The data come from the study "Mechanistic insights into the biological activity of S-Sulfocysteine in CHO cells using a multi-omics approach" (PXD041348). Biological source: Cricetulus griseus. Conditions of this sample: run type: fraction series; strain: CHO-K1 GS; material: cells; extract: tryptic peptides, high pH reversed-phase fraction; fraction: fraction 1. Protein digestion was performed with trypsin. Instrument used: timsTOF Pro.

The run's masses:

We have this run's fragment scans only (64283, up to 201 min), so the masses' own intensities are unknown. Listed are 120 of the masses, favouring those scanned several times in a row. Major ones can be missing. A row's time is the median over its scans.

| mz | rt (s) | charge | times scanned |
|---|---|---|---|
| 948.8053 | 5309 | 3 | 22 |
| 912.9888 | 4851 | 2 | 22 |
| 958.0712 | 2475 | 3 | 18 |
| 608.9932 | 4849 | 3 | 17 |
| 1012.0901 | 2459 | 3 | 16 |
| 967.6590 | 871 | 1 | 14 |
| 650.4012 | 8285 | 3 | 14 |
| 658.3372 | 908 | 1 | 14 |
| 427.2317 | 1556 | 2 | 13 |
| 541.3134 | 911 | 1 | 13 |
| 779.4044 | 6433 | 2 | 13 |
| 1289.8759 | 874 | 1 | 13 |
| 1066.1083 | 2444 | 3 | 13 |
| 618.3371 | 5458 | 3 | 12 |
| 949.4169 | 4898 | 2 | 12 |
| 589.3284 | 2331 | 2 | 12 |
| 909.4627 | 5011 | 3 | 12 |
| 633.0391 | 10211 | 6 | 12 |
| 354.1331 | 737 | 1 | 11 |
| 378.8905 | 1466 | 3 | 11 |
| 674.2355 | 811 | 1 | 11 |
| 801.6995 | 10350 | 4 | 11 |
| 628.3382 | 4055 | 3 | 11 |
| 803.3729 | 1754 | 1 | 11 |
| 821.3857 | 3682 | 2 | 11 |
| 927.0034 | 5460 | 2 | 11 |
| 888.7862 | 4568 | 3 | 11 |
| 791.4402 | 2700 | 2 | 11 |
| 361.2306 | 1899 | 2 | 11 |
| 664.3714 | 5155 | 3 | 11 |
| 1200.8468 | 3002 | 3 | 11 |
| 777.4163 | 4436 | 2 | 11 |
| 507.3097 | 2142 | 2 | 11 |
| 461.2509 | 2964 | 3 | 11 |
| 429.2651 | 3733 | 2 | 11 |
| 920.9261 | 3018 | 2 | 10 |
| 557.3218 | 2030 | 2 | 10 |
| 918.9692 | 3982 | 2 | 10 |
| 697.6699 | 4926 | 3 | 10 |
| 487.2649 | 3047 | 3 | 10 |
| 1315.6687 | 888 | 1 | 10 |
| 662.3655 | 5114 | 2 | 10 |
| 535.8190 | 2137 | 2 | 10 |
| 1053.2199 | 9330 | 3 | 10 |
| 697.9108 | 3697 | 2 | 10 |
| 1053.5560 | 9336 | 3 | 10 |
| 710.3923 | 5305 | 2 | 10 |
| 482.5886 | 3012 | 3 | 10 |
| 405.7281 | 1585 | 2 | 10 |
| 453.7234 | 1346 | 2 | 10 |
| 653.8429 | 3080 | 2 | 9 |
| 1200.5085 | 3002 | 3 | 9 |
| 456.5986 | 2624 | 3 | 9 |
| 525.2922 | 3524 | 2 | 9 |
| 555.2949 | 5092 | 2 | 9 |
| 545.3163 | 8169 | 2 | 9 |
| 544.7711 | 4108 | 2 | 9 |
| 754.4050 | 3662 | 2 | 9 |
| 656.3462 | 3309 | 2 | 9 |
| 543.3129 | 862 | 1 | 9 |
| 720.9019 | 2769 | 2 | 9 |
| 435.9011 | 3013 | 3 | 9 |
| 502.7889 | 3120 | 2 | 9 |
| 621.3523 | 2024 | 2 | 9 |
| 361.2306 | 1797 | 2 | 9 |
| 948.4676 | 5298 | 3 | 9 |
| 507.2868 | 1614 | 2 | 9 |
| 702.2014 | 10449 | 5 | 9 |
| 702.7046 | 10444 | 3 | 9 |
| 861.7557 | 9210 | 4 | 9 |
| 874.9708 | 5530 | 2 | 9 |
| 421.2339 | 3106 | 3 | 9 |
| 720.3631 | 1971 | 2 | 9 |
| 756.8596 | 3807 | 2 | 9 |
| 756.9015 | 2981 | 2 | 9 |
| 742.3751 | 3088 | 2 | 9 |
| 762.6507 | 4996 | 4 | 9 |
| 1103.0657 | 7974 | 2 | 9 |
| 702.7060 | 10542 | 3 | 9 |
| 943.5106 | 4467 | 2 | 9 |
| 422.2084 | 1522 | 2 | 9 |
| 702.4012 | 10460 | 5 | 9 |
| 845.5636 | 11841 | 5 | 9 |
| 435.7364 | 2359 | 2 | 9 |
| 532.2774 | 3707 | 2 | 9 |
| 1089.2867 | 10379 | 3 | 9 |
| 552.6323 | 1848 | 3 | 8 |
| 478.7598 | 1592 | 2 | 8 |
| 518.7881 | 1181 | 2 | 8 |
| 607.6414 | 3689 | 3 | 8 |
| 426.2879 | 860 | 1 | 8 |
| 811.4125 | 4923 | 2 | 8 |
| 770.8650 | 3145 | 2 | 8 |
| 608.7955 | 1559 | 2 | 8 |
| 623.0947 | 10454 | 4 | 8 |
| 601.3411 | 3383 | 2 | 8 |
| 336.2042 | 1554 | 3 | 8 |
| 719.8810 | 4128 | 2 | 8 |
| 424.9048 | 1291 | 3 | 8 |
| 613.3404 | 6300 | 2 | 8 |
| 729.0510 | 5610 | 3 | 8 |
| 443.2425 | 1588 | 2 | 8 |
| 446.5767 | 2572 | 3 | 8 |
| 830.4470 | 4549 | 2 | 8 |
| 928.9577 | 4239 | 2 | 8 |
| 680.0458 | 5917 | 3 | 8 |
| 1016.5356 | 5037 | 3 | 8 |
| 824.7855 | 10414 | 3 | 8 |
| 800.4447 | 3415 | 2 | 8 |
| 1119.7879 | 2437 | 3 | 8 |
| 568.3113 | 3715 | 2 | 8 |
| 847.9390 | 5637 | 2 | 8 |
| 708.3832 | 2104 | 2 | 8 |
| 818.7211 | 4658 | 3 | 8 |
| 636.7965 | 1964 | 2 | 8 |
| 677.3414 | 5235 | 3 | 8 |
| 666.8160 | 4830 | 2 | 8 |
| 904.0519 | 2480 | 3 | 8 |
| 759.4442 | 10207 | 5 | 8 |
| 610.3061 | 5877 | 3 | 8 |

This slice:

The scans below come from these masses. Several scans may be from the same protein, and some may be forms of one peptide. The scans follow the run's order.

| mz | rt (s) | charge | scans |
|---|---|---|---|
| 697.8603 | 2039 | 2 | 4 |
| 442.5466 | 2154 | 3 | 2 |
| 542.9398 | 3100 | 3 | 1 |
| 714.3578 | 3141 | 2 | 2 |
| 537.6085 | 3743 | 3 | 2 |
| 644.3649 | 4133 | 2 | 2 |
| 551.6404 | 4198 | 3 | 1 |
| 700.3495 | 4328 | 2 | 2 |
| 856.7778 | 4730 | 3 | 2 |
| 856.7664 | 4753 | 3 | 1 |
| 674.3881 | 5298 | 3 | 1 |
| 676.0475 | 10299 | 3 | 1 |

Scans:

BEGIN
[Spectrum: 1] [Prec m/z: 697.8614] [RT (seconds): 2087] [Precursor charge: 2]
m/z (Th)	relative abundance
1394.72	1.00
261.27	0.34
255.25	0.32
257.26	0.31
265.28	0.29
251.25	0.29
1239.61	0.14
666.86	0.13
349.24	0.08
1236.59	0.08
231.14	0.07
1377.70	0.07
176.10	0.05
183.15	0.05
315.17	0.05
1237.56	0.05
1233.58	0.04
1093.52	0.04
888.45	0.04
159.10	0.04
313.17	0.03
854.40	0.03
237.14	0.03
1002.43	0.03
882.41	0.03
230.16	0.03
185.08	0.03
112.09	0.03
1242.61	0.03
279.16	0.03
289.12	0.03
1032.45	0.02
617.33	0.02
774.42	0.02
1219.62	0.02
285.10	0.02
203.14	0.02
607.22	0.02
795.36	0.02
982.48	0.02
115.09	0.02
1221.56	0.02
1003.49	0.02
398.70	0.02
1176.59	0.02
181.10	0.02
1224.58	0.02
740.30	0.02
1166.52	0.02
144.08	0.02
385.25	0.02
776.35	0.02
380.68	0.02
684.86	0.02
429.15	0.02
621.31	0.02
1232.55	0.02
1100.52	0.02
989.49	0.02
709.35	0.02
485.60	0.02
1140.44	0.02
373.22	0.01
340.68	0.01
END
Top candidate: [TMTpro]-SDNSSSQPLR
Confidence in the match: moderate
Fragment annotation: 385.25 y3+ +PLR, 774.42 y7+, 888.45 y8+ +N, 1003.49 y9+ +D, 621.31 b3+ +[TMTpro]-SDN, 882.41 b6+ +SSS, 1394.72 precursor+, 112.09 imm. R-NH3

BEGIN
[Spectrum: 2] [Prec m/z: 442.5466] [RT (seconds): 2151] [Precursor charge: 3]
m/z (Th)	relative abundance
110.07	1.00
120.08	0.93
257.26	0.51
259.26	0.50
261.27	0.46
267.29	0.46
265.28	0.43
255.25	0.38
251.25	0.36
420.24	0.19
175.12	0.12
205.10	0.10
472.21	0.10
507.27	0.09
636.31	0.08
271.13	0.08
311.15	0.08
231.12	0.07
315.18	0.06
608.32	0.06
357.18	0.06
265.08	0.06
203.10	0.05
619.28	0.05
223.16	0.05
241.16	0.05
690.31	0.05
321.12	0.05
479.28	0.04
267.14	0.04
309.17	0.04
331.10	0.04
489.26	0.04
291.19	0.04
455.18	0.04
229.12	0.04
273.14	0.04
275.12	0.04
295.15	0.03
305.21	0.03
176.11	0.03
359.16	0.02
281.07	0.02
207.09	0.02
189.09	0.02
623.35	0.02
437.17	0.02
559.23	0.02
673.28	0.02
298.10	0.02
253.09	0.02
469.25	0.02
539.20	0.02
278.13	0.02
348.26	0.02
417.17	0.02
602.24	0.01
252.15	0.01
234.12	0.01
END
Top candidate: [TMTpro]-DSEAFC[Carbamidomethyl]HR
Confidence in the match: very high
Fragment annotation: 175.12 y1+ +R, 472.21 y3+ +C[Carbamidomethyl]H, 619.28 y4+ +F, 690.31 y5+ +A, 420.24 b1+ +[TMTpro]-D, 507.27 b2+ +S, 636.31 b3+ +E, 295.15 y2-NH3+, 455.18 y3-NH3+, 673.28 y5-NH3+, 489.26 b2-H2O+, 479.28 a2+, 608.32 a3+, 110.07 imm. H, 120.08 imm. F, 305.21 tag ion

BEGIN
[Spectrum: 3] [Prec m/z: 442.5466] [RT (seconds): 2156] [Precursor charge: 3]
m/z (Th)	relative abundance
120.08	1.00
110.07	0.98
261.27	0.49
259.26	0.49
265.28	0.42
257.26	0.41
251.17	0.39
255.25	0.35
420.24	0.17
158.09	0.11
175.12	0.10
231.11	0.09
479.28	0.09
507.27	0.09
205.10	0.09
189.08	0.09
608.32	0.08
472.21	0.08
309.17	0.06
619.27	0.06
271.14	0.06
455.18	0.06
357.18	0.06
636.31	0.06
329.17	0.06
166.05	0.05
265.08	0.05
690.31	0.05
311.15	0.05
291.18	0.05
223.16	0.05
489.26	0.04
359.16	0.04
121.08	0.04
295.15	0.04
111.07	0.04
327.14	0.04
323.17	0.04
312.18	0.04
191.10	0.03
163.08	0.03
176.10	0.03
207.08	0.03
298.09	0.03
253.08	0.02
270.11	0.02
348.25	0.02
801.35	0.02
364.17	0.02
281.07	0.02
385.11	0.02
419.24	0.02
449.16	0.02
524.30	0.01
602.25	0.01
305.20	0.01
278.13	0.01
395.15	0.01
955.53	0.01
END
The same precursor as scan 2 and at about the same time. Shared peaks include scan 2's b1+, b2+, b3+, y1+, y3+, y4+ and y5+.
Top candidate: [TMTpro]-DSEAFC[Carbamidomethyl]HR
Confidence in the match: very high
Fragment annotation: 175.12 y1+ +R, 312.18 y2+ +H, 472.21 y3+ +C[Carbamidomethyl], 619.27 y4+ +F, 690.31 y5+ +A, 420.24 b1+ +[TMTpro]-D, 507.27 b2+ +S, 636.31 b3+ +E, 158.09 y1-NH3+, 295.15 y2-NH3+, 455.18 y3-NH3+, 602.25 y4-NH3+, 801.35 y6-H2O+, 489.26 b2-H2O+, 479.28 a2+, 608.32 a3+, 298.09 int. C[Carbamidomethyl]H, 110.07 imm. H, 120.08 imm. F

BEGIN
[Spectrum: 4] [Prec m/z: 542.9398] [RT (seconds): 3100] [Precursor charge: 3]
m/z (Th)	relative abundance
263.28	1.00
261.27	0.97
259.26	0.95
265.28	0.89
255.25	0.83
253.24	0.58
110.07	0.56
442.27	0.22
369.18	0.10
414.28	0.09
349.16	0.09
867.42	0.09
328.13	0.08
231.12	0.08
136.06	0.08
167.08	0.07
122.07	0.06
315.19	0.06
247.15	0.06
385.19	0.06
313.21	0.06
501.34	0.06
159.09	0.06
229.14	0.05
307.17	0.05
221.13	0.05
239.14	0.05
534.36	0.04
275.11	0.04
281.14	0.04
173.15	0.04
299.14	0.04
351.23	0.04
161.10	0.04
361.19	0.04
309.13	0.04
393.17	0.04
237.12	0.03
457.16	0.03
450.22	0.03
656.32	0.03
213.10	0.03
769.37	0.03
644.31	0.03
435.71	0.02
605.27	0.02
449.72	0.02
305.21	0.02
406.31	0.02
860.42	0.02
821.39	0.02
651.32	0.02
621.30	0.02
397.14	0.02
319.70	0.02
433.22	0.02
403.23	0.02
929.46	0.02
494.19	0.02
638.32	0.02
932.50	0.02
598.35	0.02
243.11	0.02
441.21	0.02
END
Top candidate: [TMTpro]-HPDDEMM[Oxidation]K[TMTpro]
Confidence in the match: moderate
Other contenders: [TMTpro]-HPDDEM[Oxidation]MK[TMTpro] - very low
Fragment annotation (top candidate): 598.35 y2+ +M[Oxidation]K[TMTpro], 442.27 b1+ +[TMTpro]-H, 769.37 b4+ +PDD, 385.19 b4++, 449.72 b5++ +E, 534.36 y2-CH4SO+, 414.28 a1+, 110.07 imm. H, 305.21 tag ion

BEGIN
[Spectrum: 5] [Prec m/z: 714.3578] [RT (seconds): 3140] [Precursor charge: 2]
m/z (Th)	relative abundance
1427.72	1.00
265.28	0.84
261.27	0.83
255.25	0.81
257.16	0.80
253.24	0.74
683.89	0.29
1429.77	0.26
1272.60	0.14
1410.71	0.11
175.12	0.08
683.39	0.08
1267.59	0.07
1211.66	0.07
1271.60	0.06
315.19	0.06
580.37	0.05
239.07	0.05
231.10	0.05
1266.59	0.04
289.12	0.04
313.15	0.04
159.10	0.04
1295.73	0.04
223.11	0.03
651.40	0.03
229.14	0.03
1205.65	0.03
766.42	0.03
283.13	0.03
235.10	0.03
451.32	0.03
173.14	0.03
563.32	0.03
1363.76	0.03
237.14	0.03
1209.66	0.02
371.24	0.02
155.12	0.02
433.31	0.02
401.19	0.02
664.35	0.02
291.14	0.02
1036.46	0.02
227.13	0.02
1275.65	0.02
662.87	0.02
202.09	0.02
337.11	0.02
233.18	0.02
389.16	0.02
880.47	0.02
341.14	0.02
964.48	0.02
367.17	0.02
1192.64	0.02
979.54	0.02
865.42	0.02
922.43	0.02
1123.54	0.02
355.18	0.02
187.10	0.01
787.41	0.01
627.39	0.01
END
Top candidate: [TMTpro]-SNEETVMSAR
Confidence in the match: high
Fragment annotation: 664.35 y6+, 922.43 y8+ +EE, 1036.46 y9+ +N, 865.42 b5+, 964.48 b6+ +V, 1427.72 precursor+

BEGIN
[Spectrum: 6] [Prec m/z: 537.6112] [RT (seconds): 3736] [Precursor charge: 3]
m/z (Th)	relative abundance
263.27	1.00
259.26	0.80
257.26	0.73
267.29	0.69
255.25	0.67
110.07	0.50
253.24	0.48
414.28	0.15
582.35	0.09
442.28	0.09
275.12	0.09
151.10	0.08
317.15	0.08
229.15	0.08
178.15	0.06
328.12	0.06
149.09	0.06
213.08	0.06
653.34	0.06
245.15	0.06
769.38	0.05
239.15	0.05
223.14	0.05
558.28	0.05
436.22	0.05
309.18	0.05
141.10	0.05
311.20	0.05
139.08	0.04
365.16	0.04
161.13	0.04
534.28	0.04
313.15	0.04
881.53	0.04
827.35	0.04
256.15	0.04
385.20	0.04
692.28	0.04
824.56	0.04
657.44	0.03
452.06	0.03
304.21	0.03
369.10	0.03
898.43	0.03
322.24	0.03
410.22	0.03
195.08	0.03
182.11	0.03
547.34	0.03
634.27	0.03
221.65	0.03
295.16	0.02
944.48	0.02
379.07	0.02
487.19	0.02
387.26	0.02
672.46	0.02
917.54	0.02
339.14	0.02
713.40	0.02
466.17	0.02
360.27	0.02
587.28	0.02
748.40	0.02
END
Top candidate: [TMTpro]-HPDDEMMK[TMTpro]
Confidence in the match: high
Fragment annotation: 582.35 y2+ +MK[TMTpro], 713.40 y3+ +M, 442.28 b1+ +[TMTpro]-H, 769.38 b4+ +PDD, 385.20 b4++, 898.43 b5+ +E, 414.28 a1+, 110.07 imm. H

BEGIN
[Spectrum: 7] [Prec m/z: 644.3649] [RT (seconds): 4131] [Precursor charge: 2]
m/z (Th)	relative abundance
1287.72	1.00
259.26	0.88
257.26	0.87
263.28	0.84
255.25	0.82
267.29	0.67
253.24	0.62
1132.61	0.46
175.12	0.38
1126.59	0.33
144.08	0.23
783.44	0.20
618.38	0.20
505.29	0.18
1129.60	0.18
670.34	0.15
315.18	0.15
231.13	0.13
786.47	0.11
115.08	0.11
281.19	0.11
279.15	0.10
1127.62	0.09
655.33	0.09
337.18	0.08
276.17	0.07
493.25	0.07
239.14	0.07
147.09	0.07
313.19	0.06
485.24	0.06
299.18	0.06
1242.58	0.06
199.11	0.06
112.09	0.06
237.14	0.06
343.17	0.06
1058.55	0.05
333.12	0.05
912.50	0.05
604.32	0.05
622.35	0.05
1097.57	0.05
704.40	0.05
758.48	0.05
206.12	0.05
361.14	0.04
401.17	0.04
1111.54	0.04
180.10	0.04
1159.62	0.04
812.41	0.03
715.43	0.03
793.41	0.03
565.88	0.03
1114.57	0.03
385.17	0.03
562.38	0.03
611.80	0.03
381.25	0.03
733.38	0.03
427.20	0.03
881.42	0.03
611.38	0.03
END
Top candidate: [TMTpro]-AELPAPETR
Confidence in the match: high
Fragment annotation: 175.12 y1+ +R, 276.17 y2+ +T, 670.34 y6+, 783.44 y7+ +L, 505.29 b2+ +[TMTpro]-AE, 618.38 b3+ +L, 715.43 b4+ +P, 786.47 b5+ +A, 485.24 y4-NH3+, 758.48 a5+, 1287.72 precursor+, 112.09 imm. R-NH3

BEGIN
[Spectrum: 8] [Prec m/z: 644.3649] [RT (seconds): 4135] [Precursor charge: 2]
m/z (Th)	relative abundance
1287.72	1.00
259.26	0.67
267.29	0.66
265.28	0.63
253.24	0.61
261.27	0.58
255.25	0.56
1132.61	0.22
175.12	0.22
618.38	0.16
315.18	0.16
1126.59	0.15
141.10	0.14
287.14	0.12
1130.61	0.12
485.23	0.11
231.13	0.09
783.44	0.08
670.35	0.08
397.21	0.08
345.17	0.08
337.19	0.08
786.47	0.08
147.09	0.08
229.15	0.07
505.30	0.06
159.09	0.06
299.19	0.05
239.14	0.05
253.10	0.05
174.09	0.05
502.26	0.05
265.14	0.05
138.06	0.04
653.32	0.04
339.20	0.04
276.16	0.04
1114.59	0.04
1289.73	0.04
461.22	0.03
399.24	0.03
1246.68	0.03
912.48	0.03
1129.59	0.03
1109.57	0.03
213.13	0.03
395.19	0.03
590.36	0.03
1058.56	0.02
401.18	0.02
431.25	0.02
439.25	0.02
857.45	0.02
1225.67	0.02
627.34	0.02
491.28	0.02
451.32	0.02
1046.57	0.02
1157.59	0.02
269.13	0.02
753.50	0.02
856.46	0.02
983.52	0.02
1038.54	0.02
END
The same precursor as scan 7 and at about the same time. Recurring here: scan 7's b2+, b3+, b5+, y1+, y2+, y6+ and y7+.
Top candidate: [TMTpro]-AELPAPETR
Confidence in the match: high
Fragment annotation: 175.12 y1+ +R, 276.16 y2+ +T, 502.26 y4+ +PE, 670.35 y6+ +PA, 783.44 y7+ +L, 912.48 y8+ +E, 505.30 b2+ +[TMTpro]-AE, 618.38 b3+ +L, 786.47 b5+ +PA, 485.23 y4-NH3+, 653.32 y6-NH3+, 1287.72 precursor+

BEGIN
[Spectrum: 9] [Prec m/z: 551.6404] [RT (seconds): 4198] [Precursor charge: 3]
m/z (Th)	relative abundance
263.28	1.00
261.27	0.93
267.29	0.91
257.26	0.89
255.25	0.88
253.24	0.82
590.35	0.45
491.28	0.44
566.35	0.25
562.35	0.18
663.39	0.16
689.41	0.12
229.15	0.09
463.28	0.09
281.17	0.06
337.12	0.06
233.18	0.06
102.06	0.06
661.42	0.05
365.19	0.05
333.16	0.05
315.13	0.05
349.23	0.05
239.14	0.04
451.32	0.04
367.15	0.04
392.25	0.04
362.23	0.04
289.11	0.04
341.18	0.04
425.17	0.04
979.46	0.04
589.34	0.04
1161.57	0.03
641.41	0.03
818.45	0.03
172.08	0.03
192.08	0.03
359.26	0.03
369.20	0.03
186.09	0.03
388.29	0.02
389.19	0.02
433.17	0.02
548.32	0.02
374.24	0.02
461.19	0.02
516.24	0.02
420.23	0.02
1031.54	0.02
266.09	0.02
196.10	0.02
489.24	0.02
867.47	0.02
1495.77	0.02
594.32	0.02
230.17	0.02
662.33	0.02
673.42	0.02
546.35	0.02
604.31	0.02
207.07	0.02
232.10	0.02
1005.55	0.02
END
Top candidate: [TMTpro]-GEVVEGDPDK[TMTpro]
Confidence in the match: very high
Fragment annotation: 451.32 y1+ +K[TMTpro], 566.35 y2+ +D, 663.39 y3+ +P, 362.23 b1+ +[TMTpro]-G, 491.28 b2+ +E, 590.35 b3+ +V, 689.41 b4+ +V, 818.45 b5+ +E, 463.28 a2+, 562.35 a3+, 661.42 a4+, 102.06 imm. E

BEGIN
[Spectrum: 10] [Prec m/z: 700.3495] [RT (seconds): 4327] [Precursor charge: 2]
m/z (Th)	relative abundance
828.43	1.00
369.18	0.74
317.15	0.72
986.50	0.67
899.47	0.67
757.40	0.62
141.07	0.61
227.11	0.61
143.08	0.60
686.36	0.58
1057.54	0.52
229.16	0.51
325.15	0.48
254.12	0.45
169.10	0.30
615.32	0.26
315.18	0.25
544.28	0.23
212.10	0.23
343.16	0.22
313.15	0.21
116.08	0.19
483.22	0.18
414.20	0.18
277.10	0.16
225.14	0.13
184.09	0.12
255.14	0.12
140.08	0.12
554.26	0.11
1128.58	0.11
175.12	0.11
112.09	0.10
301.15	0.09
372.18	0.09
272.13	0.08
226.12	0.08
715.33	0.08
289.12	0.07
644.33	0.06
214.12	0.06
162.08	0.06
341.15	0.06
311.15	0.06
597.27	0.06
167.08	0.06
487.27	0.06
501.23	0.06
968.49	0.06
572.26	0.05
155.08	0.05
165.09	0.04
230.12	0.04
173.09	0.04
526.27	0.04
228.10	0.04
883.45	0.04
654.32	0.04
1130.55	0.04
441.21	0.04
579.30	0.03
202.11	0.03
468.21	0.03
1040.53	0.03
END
Top candidate: [Acetyl]-AASAASAAAAAGSGAPR
Confidence in the match: very high
Fragment annotation: 175.12 y1+ +R, 487.27 y5+, 544.28 y6+ +G, 615.32 y7+ +A, 686.36 y8+ +A, 757.40 y9+ +A, 828.43 y10+ +A, 899.47 y11+ +A, 986.50 y12+ +S, 1057.54 y13+ +A, 1128.58 y14+ +A, 343.16 b4+, 414.20 b5+ +A, 501.23 b6+ +S, 526.27 y6-H2O+, 968.49 y12-H2O+, 167.08 b2-H2O+, 254.12 b3-H2O+, 325.15 b4-H2O+, 483.22 b6-H2O+, 554.26 b7-H2O+, 143.08 int. AA, 169.10 int. AP, 214.12 int. AAA, 226.12 int. GAP, 301.15 int. ASAA, 313.15 int. SGAP

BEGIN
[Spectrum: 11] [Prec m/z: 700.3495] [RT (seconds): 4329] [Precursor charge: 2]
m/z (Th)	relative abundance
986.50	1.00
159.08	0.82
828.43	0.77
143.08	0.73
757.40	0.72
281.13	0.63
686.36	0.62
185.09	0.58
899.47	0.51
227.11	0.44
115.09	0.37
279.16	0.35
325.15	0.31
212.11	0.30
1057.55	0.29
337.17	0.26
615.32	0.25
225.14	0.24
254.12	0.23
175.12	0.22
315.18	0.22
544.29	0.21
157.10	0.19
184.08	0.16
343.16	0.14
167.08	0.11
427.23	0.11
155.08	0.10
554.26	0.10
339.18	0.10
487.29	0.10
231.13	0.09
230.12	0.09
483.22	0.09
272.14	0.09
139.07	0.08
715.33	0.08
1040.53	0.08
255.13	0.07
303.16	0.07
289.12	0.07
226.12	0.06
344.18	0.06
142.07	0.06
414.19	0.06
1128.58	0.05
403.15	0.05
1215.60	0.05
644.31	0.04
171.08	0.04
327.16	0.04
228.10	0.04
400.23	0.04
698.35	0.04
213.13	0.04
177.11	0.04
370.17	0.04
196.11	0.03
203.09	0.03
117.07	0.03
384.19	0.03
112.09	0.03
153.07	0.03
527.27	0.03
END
Same precursor as scan 10 and at about the same time. Shared peaks include scan 10's y7+, y8+, y9+, y10+, y11+, y12+, y13+ and y14+.
Top candidate: [Acetyl]-AASAASAAAAAGSGAPR
Confidence in the match: very high
Fragment annotation: 175.12 y1+ +R, 400.23 y4+ +GAP, 544.29 y6+ +GS, 615.32 y7+ +A, 686.36 y8+ +A, 757.40 y9+ +A, 828.43 y10+ +A, 899.47 y11+ +A, 986.50 y12+ +S, 1057.55 y13+ +A, 1128.58 y14+ +A, 1215.60 y15+ +S, 185.09 b2+ +[Acetyl]-AA, 343.16 b4+ +SA, 414.19 b5+ +A, 527.27 y6-NH3+, 1040.53 y13-NH3+, 167.08 b2-H2O+, 254.12 b3-H2O+, 325.15 b4-H2O+, 483.22 b6-H2O+, 554.26 b7-H2O+, 157.10 a2+, 115.09 int. AA-CO, 143.08 int. AA, 159.08 int. AS, 226.12 int. GAP, 230.12 int. ASA

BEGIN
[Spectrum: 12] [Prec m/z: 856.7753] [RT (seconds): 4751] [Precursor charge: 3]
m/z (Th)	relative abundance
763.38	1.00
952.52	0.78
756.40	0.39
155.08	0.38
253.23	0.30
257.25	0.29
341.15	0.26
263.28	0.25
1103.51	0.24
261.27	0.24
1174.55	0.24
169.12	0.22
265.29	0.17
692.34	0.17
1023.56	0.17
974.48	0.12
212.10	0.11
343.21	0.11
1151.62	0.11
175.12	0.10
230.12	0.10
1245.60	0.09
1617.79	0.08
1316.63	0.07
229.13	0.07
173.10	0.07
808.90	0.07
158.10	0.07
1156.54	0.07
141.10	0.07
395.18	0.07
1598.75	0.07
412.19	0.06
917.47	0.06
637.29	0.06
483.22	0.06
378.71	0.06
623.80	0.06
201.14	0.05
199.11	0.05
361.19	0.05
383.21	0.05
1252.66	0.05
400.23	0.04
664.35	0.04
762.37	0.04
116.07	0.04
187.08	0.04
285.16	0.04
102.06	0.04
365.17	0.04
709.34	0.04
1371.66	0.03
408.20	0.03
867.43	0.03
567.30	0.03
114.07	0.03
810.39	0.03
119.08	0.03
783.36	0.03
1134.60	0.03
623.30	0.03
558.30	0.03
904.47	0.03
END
Top candidate: [TMTpro]-EEEAPGGEAAATQAPVPTSAPGAR
Confidence in the match: high
Fragment annotation: 175.12 y1+ +R, 400.23 y4+ +PGA, 558.30 y6+ +SA, 756.40 y8+ +PT, 378.71 y8++, 952.52 y10+ +PV, 1023.56 y11+ +A, 1151.62 y12+ +Q, 1252.66 y13+ +T, 692.34 b3+ +[TMTpro]-EEE, 763.38 b4+ +A, 917.47 b6+ +PG, 974.48 b7+ +G, 1103.51 b8+ +E, 1174.55 b9+ +A, 1245.60 b10+ +A, 1316.63 b11+ +A, 229.13 y2-NH3+, 383.21 y4-NH3+, 1134.60 y12-NH3+, 567.30 y12-H2O++, 1156.54 b9-H2O+, 1598.75 b14-H2O+, 664.35 a3+, 199.11 int. PT, 212.10 int. PGG, 341.15 int. PGGE, 412.19 int. PGGEA, 483.22 int. PGGEAA, 102.06 imm. E

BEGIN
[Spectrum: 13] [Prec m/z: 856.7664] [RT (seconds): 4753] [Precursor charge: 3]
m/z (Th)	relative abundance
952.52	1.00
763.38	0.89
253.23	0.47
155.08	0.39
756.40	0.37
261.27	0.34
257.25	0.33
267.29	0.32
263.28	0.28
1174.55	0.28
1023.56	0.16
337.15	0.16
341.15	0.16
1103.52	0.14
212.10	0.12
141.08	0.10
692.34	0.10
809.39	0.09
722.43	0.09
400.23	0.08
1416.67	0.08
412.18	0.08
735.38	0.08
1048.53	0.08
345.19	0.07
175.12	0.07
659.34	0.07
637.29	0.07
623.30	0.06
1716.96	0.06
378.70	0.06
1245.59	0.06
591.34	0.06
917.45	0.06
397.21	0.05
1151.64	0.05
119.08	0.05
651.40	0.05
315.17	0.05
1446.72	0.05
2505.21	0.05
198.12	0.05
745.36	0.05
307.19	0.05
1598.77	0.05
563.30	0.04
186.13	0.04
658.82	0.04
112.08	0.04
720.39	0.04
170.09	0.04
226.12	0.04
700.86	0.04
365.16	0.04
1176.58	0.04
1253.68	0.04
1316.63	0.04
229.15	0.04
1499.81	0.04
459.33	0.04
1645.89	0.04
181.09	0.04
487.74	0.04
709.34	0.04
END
The same precursor as scan 12 and at about the same time. Shared peaks include that scan's b11+, y1+, y4+, y8+, y8++, y10+, y11+ and y12+.
Top candidate: [TMTpro]-EEEAPGGEAAATQAPVPTSAPGAR
Confidence in the match: very high
Fragment annotation: 175.12 y1+ +R, 400.23 y4+ +PGA, 659.34 y7+ +TSA, 756.40 y8+ +P, 378.70 y8++, 952.52 y10+ +PV, 1023.56 y11+ +A, 1151.64 y12+ +Q, 563.30 b2+ +[TMTpro]-EE, 692.34 b3+ +E, 763.38 b4+ +A, 917.45 b6+ +PG, 1103.52 b8+ +GE, 1174.55 b9+ +A, 1245.59 b10+ +A, 1316.63 b11+ +A, 745.36 b4-H2O+, 1598.77 b14-H2O+, 735.38 a4+, 155.08 int. PG, 212.10 int. PGG, 341.15 int. PGGE, 412.18 int. PGGEA
Probable co-eluting peptide: [TMTpro]-QSAEEQAQAQAQAQAAAEK[TMTpro] [z=3] - 591.34 b3+, 651.40 y3+, 720.39 b4+, 1176.58 b8+

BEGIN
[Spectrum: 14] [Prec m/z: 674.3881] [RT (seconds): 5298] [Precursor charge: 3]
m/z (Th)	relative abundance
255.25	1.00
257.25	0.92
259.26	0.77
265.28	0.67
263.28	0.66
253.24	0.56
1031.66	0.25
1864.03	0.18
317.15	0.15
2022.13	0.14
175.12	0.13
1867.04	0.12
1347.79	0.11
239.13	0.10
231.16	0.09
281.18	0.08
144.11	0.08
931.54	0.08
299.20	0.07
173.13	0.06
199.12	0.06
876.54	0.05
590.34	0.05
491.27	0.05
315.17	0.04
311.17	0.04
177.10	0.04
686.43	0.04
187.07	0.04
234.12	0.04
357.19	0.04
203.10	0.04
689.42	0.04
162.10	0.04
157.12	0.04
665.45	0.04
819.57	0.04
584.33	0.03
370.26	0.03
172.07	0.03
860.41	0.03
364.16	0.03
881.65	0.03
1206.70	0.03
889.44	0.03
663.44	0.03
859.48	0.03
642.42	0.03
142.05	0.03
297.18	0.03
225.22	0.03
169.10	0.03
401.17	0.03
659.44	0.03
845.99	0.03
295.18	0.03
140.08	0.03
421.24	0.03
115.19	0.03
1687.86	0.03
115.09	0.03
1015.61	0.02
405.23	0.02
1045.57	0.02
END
Relative to scan 9, this peptide measures about 368.24 Da heavier. The peaks in common include that scan's b2+, b3+ and b4+. Shifted by that mass: that scan's y1+ to 819.57 (y4+ here), y3+ to 1031.66 (y6+ here).
Top candidate: [TMTpro]-GEVVEGDPDK[TMTpro]VLR
Confidence in the match: high
Fragment annotation: 175.12 y1+ +R, 819.57 y4+ +K[TMTpro]VL, 1031.66 y6+ +PD, 491.27 b2+ +[TMTpro]-GE, 590.34 b3+ +V, 689.42 b4+ +V

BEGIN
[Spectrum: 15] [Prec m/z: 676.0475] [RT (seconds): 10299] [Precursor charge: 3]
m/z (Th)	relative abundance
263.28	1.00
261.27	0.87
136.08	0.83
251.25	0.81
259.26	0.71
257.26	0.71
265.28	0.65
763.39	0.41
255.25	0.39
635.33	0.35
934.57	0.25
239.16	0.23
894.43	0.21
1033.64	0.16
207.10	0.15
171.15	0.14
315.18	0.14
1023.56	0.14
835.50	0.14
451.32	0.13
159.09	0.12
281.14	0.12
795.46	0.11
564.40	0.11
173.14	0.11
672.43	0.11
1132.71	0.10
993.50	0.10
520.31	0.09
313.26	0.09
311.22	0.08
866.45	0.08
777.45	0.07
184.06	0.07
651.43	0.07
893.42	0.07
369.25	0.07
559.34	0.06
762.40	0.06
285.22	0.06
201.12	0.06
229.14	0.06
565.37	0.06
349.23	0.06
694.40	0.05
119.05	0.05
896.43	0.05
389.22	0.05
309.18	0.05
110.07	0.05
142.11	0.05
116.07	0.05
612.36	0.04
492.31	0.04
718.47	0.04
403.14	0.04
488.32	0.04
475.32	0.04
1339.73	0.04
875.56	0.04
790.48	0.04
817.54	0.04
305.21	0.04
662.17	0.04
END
Top candidate: [TMTpro]-TNDQMVVVYLASLIR
Confidence in the match: very high
Fragment annotation: 488.32 y4+, 672.43 y6+ +LA, 835.50 y7+ +Y, 934.57 y8+ +V, 1033.64 y9+ +V, 1132.71 y10+ +V, 520.31 b2+ +[TMTpro]-TN, 635.33 b3+ +D, 763.39 b4+ +Q, 894.43 b5+ +M, 993.50 b6+ +V, 492.31 a2+, 136.08 imm. Y, 305.21 tag ion

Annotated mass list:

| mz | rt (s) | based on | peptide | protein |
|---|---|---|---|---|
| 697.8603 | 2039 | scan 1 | [TMTpro]-SDNSSSQPLR (uncertain) | Ubqln4, if the peptide is right |
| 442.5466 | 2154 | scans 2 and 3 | [TMTpro]-DSEAFC[Carbamidomethyl]HR | Crtap |
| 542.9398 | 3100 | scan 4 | [TMTpro]-HPDDEMM[Oxidation]K[TMTpro] (site uncertain) | Crtap |
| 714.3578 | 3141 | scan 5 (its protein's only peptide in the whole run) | [TMTpro]-SNEETVMSAR | EF-hand calcium-binding domain-containing protein 5 (G3HR98) (rests on one peptide) |
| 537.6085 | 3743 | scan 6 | [TMTpro]-HPDDEMMK[TMTpro] | Crtap |
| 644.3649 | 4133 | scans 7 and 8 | [TMTpro]-AELPAPETR | CUNH6orf47 |
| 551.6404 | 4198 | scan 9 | [TMTpro]-GEVVEGDPDK[TMTpro] | Timm44 |
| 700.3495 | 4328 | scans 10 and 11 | [Acetyl]-AASAASAAAAAGSGAPR | Pole4 |
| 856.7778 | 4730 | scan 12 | [TMTpro]-EEEAPGGEAAATQAPVPTSAPGAR | Pole4 |
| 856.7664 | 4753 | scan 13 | [TMTpro]-EEEAPGGEAAATQAPVPTSAPGAR | Pole4 |
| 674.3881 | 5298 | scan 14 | [TMTpro]-GEVVEGDPDK[TMTpro]VLR | Timm44 |
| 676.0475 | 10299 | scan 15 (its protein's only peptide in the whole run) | [TMTpro]-TNDQMVVVYLASLIR | 26S proteasome non-ATPase regulatory subunit 7 (A0A061IC12) (rests on one peptide) |

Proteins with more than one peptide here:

- Scans 2, 3, 4 and 6: 2 peptides of Cartilage-associated protein (Crtap, A0A9J7FY62). These scans cover residues 151-158 and 247-254 of its 473 residues.
- Scans 9 and 14: 2 peptides of Mitochondrial import inner membrane translocase subunit TIM44 (Timm44, A0A9J7FYF5). These scans cover residues 406-418 of its 452 residues.
- Scans 10, 11, 12 and 13: 2 peptides of DNA polymerase epsilon subunit 4 (Pole4, A0A8C2LZZ6). These scans cover residues 2-42 of its 122 residues.